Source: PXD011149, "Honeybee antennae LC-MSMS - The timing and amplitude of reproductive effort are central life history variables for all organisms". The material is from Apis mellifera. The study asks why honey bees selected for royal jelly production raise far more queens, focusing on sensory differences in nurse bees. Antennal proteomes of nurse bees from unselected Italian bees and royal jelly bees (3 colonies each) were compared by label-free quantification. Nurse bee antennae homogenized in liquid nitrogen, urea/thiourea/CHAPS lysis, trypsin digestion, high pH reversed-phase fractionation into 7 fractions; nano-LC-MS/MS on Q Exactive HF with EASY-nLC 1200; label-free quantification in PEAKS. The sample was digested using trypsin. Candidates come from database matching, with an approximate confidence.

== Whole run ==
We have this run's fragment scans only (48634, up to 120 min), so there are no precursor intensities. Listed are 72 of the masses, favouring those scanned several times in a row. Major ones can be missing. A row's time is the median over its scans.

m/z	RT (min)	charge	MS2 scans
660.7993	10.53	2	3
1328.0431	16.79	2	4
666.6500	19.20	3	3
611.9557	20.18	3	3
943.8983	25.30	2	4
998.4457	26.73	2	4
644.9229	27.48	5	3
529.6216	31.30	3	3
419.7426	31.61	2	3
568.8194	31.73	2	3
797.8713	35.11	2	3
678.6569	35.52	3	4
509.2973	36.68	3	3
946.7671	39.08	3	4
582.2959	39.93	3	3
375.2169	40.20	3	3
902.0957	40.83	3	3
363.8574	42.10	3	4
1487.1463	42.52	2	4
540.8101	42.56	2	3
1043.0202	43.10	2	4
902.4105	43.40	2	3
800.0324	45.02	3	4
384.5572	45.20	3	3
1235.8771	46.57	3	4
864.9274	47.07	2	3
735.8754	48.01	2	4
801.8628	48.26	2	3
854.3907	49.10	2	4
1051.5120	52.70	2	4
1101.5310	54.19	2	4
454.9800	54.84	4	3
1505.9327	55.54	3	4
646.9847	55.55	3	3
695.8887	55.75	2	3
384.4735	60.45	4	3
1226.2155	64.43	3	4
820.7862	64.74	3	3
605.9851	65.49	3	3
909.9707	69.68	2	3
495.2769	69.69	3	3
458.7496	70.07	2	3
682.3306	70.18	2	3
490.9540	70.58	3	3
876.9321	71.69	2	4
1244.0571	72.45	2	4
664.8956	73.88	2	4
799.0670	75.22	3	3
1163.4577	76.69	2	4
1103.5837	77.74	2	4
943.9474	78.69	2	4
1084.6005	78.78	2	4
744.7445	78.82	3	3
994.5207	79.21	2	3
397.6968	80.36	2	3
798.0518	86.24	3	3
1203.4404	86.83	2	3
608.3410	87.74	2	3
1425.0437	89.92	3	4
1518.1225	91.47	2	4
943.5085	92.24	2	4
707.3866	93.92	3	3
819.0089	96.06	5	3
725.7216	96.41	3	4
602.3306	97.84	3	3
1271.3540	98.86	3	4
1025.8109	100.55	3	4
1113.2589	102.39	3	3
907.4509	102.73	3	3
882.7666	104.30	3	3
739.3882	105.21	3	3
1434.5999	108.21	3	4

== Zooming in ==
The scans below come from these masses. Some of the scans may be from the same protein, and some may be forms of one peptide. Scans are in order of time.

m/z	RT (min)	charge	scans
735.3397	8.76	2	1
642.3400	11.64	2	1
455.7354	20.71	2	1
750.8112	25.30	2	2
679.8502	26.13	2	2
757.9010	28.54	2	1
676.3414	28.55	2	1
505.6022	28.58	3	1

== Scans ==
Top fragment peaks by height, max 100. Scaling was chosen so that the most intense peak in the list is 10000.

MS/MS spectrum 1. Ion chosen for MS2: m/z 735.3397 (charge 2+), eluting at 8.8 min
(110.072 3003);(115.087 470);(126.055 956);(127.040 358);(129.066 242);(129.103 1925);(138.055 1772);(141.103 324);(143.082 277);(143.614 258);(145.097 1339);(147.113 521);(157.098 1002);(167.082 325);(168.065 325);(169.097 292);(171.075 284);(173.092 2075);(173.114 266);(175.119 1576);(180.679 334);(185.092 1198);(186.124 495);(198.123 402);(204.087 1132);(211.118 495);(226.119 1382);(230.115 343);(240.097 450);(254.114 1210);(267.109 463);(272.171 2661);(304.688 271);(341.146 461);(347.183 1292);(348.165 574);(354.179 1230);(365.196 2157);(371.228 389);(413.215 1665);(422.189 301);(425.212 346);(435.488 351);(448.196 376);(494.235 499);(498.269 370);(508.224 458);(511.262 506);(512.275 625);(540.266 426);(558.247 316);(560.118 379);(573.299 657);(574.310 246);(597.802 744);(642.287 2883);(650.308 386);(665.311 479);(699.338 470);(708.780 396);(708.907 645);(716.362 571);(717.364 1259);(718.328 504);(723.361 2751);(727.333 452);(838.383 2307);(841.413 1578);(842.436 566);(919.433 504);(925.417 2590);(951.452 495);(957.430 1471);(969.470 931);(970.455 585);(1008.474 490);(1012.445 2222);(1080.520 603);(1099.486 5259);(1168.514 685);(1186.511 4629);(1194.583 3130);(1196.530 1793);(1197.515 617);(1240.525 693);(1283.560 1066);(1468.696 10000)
Shortlist: {"VSPSSSSDSSSSTVR": "secure, 99%"}
Peak identities: 175.119 y1, 723.361 y7, 838.383 y8, 925.417 y9, 1012.445 y10, 1099.486 y11, 1186.511 y12, 1283.560 y13, 642.287 y13++, 1168.514 y12-H2O, 169.097 b2-H2O

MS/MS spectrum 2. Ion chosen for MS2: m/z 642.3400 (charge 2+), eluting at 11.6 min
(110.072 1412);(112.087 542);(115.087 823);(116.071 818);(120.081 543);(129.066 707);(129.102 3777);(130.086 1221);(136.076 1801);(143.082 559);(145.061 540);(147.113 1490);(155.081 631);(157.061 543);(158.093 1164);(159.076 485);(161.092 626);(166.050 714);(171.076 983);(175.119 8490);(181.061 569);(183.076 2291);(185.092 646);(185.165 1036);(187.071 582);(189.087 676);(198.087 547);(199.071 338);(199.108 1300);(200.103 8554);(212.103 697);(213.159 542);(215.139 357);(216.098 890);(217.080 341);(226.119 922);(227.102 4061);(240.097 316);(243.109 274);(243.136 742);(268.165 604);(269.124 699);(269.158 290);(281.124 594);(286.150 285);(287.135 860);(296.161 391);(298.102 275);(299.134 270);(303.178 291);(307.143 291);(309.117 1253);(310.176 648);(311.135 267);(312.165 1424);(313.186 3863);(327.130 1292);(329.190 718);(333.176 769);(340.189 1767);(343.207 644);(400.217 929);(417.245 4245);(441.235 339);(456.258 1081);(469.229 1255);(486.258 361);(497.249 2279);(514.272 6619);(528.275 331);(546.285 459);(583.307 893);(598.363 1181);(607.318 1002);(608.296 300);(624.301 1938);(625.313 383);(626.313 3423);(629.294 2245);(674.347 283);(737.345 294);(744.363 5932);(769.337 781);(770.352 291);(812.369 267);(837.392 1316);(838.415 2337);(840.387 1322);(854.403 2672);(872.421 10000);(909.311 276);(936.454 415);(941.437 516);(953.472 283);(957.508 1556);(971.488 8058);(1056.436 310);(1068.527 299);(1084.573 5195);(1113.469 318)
Shortlist: {"AQLVQTEPNQR": "secure, 99%"}
Peak identities: 175.119 y1, 303.178 y2, 514.272 y4, 744.363 y6, 872.421 y7, 971.488 y8, 1084.573 y9, 200.103 b2, 313.186 b3, 158.093 y1-NH3, 286.150 y2-NH3, 497.249 y4-NH3, 854.403 y7-H2O, 953.472 y8-H2O, 183.076 b2-NH3, 296.161 b3-NH3, 185.165 internal LV-CO, 199.108 internal EP-CO, 212.103 internal PN, 213.159 internal LV, 227.102 internal EP, 243.109 internal NQ, 112.087 imm. R-NH3

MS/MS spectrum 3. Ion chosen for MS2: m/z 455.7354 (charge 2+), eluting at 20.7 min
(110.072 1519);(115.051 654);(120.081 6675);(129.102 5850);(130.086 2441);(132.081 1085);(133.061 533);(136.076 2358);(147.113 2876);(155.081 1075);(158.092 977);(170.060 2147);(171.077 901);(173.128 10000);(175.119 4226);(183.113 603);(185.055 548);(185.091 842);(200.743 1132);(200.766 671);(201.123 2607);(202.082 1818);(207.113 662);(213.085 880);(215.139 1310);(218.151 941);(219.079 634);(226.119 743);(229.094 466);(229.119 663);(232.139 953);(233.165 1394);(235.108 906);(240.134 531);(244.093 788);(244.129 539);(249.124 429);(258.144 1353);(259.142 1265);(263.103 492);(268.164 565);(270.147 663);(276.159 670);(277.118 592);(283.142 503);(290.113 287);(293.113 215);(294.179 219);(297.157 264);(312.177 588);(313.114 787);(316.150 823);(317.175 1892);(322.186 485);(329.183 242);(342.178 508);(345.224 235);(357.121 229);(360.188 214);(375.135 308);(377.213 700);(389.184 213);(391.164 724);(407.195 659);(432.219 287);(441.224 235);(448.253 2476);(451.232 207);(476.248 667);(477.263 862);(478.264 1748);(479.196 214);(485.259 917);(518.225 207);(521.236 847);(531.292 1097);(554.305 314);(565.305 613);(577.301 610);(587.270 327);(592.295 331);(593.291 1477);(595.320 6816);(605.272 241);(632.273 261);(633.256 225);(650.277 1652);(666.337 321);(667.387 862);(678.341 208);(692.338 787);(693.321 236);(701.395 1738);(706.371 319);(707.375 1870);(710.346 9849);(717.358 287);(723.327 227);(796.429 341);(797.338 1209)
Shortlist: {"SLDFATTR": "probable, 85%", "another sequence or form": "outside chance, 15%"}
Peak identities: 175.119 y1, 377.213 y3, 448.253 y4, 595.320 y5, 710.346 y6, 201.123 b2, 316.150 b3, 158.092 y1-NH3, 259.142 y2-NH3, 360.188 y3-NH3, 692.338 y6-H2O, 693.321 y6-NH3, 183.113 b2-H2O, 173.128 a2, 229.119 internal LD, 235.108 internal DF-CO, 263.103 internal DF, 120.081 imm. F

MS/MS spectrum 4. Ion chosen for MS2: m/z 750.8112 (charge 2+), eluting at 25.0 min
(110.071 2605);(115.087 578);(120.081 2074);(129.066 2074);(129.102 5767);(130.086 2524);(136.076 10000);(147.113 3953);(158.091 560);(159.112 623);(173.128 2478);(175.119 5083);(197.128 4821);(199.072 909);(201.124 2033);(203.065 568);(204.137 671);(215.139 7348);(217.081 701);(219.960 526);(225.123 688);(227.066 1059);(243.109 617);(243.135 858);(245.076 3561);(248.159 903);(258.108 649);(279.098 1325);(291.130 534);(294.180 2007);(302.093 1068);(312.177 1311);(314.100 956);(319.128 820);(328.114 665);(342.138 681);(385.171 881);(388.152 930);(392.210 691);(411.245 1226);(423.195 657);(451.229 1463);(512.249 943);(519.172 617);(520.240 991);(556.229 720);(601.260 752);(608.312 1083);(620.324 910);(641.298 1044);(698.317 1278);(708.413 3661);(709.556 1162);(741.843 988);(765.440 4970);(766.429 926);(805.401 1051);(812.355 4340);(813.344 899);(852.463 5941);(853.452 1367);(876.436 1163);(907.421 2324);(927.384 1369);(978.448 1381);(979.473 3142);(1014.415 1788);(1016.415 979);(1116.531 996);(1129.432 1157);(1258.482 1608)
Shortlist: {"EIEDSDGGGESMFK": "secure, 99%"}
Peak identities: 147.113 y1, 294.180 y2, 512.249 y4, 641.298 y5, 698.317 y6, 812.355 y8, 927.384 y9, 1014.415 y10, 1129.432 y11, 1258.482 y12, 243.135 b2, 129.102 y1-H2O, 130.086 y1-NH3, 225.123 b2-H2O, 556.229 b5-H2O, 215.139 a2, 120.081 imm. F

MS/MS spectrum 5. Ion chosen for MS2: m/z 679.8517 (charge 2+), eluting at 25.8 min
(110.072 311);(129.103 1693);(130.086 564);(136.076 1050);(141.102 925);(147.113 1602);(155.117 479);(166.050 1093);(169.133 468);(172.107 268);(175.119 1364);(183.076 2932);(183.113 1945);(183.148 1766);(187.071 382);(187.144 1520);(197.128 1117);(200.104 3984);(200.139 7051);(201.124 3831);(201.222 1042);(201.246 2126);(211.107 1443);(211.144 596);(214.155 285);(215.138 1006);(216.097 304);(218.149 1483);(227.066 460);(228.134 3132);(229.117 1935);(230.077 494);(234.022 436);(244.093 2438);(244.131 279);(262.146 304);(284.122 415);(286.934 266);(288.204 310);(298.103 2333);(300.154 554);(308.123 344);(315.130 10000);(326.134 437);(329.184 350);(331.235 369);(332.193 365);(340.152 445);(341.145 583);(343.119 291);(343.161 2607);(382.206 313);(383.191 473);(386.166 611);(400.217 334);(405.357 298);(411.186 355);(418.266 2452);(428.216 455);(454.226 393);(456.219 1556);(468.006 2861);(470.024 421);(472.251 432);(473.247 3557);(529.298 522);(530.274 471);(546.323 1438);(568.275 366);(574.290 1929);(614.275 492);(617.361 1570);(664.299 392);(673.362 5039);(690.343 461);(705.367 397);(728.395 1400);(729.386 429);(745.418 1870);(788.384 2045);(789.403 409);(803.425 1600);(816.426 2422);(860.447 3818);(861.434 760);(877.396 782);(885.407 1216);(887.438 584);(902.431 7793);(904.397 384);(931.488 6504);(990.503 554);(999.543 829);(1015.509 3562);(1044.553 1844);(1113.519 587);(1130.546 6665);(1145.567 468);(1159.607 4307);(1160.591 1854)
Shortlist: {"AQDLADQAQSLAK": "secure, 99%"}
Peak identities: 147.113 y1, 218.149 y2, 331.235 y3, 418.266 y4, 546.323 y5, 617.361 y6, 745.418 y7, 860.447 y8, 931.488 y9, 1044.553 y10, 1159.607 y11, 200.104 b2, 315.130 b3, 428.216 b4, 614.275 b6, 129.103 y1-H2O, 130.086 y1-NH3, 200.139 y2-H2O, 201.124 y2-NH3, 529.298 y5-NH3, 728.395 y7-NH3, 183.076 b2-NH3, 298.103 b3-NH3, 411.186 b4-NH3, 172.107 a2, 400.217 a4, 300.154 internal DLA, 329.184 internal QSL, 386.166 internal ADQA

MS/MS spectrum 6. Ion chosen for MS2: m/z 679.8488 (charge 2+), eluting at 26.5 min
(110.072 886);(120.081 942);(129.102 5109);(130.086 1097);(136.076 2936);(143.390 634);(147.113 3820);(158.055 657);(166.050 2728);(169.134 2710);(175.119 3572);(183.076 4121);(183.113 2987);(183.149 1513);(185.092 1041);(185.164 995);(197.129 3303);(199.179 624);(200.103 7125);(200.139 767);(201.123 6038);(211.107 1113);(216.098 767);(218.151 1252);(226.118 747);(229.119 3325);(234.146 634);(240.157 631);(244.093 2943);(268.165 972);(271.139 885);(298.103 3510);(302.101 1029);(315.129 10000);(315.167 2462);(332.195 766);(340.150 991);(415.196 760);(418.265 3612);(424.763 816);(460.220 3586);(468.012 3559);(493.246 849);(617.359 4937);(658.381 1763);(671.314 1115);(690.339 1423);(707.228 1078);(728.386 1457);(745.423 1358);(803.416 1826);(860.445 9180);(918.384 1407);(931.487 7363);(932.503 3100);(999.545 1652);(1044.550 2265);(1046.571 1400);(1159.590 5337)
The same precursor as scan 5. Shared peaks include that scan's y2, y4, y6, y7, y8, y9, y10 and y11.
Shortlist: {"AQDLADQAQSLAK": "secure, 99%"}
Peak identities: 147.113 y1, 218.151 y2, 418.265 y4, 617.359 y6, 745.423 y7, 860.445 y8, 931.487 y9, 1044.550 y10, 1159.590 y11, 200.103 b2, 315.129 b3, 129.102 y1-H2O, 130.086 y1-NH3, 200.139 y2-H2O, 201.123 y2-NH3, 728.386 y7-NH3, 183.076 b2-NH3, 298.103 b3-NH3, 216.098 internal QS, 229.119 internal DL, 244.093 internal QD

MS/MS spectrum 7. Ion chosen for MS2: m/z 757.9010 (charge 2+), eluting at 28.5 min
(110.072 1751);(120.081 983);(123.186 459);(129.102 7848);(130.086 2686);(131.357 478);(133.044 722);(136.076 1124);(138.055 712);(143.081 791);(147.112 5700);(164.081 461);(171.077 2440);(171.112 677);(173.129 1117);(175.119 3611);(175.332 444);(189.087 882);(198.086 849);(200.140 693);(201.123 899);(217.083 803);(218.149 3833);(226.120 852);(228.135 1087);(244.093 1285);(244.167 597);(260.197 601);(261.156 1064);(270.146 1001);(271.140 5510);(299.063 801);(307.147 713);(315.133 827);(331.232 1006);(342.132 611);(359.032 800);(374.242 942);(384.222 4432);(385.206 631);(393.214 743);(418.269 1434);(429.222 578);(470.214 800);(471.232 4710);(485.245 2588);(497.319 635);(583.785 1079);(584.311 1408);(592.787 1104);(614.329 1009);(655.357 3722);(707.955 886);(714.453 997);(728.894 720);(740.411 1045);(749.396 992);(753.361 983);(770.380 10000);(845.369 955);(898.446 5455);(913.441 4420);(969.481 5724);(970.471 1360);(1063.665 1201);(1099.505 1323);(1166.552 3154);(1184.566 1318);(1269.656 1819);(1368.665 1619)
Compared with scan 5, this peptide measures about 156.10 Da heavier. Recurring here: scan 5's y1, y2, y3 and y4. Shifted by that mass: that scan's b3 to 471.232 (b4 here), b4 to 584.311 (b5 here), b6 to 770.380 (b7 here).
Shortlist: {"RAQDLADQAQSLAK": "secure, 99%"}
Peak identities: 147.112 y1, 218.149 y2, 331.232 y3, 418.269 y4, 471.232 b4, 584.311 b5, 655.357 b6, 770.380 b7, 898.446 b8, 969.481 b9, 485.245 b9++, 1184.566 b11, 592.787 b11++, 1368.665 b13, 129.102 y1-H2O, 130.086 y1-NH3, 200.140 y2-H2O, 201.123 y2-NH3, 1269.656 y12-H2O, 753.361 b7-NH3, 1166.552 b11-H2O, 583.785 b11-H2O++, 749.396 precursor-NH3++, 244.093 internal QD, 315.133 internal AQD

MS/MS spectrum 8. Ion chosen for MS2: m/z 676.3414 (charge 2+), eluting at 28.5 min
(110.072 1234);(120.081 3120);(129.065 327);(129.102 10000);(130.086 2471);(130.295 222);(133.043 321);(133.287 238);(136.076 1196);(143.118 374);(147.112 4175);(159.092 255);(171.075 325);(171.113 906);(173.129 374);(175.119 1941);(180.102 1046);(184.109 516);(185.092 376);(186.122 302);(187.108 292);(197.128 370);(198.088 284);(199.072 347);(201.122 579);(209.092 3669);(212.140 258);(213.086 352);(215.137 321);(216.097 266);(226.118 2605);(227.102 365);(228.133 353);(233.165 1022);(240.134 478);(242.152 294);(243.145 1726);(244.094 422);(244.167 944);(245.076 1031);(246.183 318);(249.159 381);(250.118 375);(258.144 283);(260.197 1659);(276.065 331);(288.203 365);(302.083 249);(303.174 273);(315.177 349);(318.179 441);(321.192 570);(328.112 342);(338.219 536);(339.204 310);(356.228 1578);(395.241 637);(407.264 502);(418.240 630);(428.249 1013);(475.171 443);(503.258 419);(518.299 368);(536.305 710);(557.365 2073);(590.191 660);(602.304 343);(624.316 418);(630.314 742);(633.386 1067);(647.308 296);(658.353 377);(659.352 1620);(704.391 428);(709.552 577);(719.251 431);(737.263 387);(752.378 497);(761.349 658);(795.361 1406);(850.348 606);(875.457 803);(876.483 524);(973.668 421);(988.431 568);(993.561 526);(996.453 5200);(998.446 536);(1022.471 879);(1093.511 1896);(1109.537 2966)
Shortlist: {"NKIDETDEFIK": "secure, 99%"}
Peak identities: 147.112 y1, 260.197 y2, 407.264 y3, 536.305 y4, 752.378 y6, 996.453 y8, 1109.537 y9, 243.145 b2, 356.228 b3, 129.102 y1-H2O, 130.086 y1-NH3, 518.299 y4-H2O, 226.118 b2-NH3, 338.219 b3-H2O, 339.204 b3-NH3, 120.081 imm. F

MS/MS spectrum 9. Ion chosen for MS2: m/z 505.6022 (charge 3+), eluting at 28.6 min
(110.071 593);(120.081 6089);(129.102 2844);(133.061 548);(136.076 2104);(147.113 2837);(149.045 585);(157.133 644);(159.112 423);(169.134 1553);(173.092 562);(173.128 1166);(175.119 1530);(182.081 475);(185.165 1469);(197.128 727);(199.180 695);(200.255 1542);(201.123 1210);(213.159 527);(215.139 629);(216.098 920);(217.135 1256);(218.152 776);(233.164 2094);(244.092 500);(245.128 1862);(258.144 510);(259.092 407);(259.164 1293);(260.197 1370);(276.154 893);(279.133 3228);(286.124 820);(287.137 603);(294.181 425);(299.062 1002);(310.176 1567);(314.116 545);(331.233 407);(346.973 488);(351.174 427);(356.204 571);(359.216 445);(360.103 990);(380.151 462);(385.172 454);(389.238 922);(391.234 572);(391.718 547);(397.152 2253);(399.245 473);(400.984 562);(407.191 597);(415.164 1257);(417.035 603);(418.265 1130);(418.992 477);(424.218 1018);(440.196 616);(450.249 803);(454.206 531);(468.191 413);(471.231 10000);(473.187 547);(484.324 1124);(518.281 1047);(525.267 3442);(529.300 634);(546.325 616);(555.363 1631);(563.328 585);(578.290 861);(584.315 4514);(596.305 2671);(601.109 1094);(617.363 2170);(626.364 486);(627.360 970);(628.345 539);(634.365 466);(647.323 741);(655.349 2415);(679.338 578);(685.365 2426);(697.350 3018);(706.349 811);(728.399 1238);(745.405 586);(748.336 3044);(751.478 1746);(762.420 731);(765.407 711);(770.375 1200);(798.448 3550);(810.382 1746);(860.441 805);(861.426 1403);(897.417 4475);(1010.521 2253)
The same neutral mass as scan 7, in a different charge state and at about the same time. The peaks in common include that scan's b4, b5, b6, b7, y1, y2, y3 and y4.
Shortlist: {"RAQDLADQAQSLAK": "secure, 99%"}
Peak identities: 147.113 y1, 218.152 y2, 331.233 y3, 418.265 y4, 546.325 y5, 617.363 y6, 860.441 y8, 356.204 b3, 471.231 b4, 584.315 b5, 655.349 b6, 770.375 b7, 129.102 y1-H2O, 201.123 y2-NH3, 529.300 y5-NH3, 728.399 y7-NH3, 454.206 b4-NH3, 627.360 a6, 287.137 internal AQS

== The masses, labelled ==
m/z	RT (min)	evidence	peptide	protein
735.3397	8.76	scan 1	VSPSSSSDSSSSTVR	Microtubule-associated protein futsch isoform X1 (A0A7M7L2Y3)
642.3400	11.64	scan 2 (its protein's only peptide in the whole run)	AQLVQTEPNQR	Uncharacterized protein LOC726803 isoform X1 (A0A7M7GY58) (rests on one peptide)
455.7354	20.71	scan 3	SLDFATTR	Microtubule-associated protein futsch isoform X1 (A0A7M7L2Y3)
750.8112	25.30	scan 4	EIEDSDGGGESMFK	Microtubule-associated protein futsch isoform X1 (A0A7M7L2Y3)
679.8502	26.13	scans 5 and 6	AQDLADQAQSLAK	Microtubule-associated protein futsch isoform X1 (A0A7M7L2Y3)
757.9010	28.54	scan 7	RAQDLADQAQSLAK	Microtubule-associated protein futsch isoform X1 (A0A7M7L2Y3)
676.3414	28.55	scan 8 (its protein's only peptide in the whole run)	NKIDETDEFIK	glycogenin glucosyltransferase (A0A7M7MND5) (rests on one peptide)
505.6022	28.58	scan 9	RAQDLADQAQSLAK	Microtubule-associated protein futsch isoform X1 (A0A7M7L2Y3)

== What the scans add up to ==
- Scans 1, 3, 4, 5, 6, 7 and 9: 5 peptides of Microtubule-associated protein futsch isoform X1 (LOC409051, A0A7M7L2Y3). These scans cover residues 5565-5578, 5594-5608, 5663-5676 and 5780-5787 of its 6124 residues.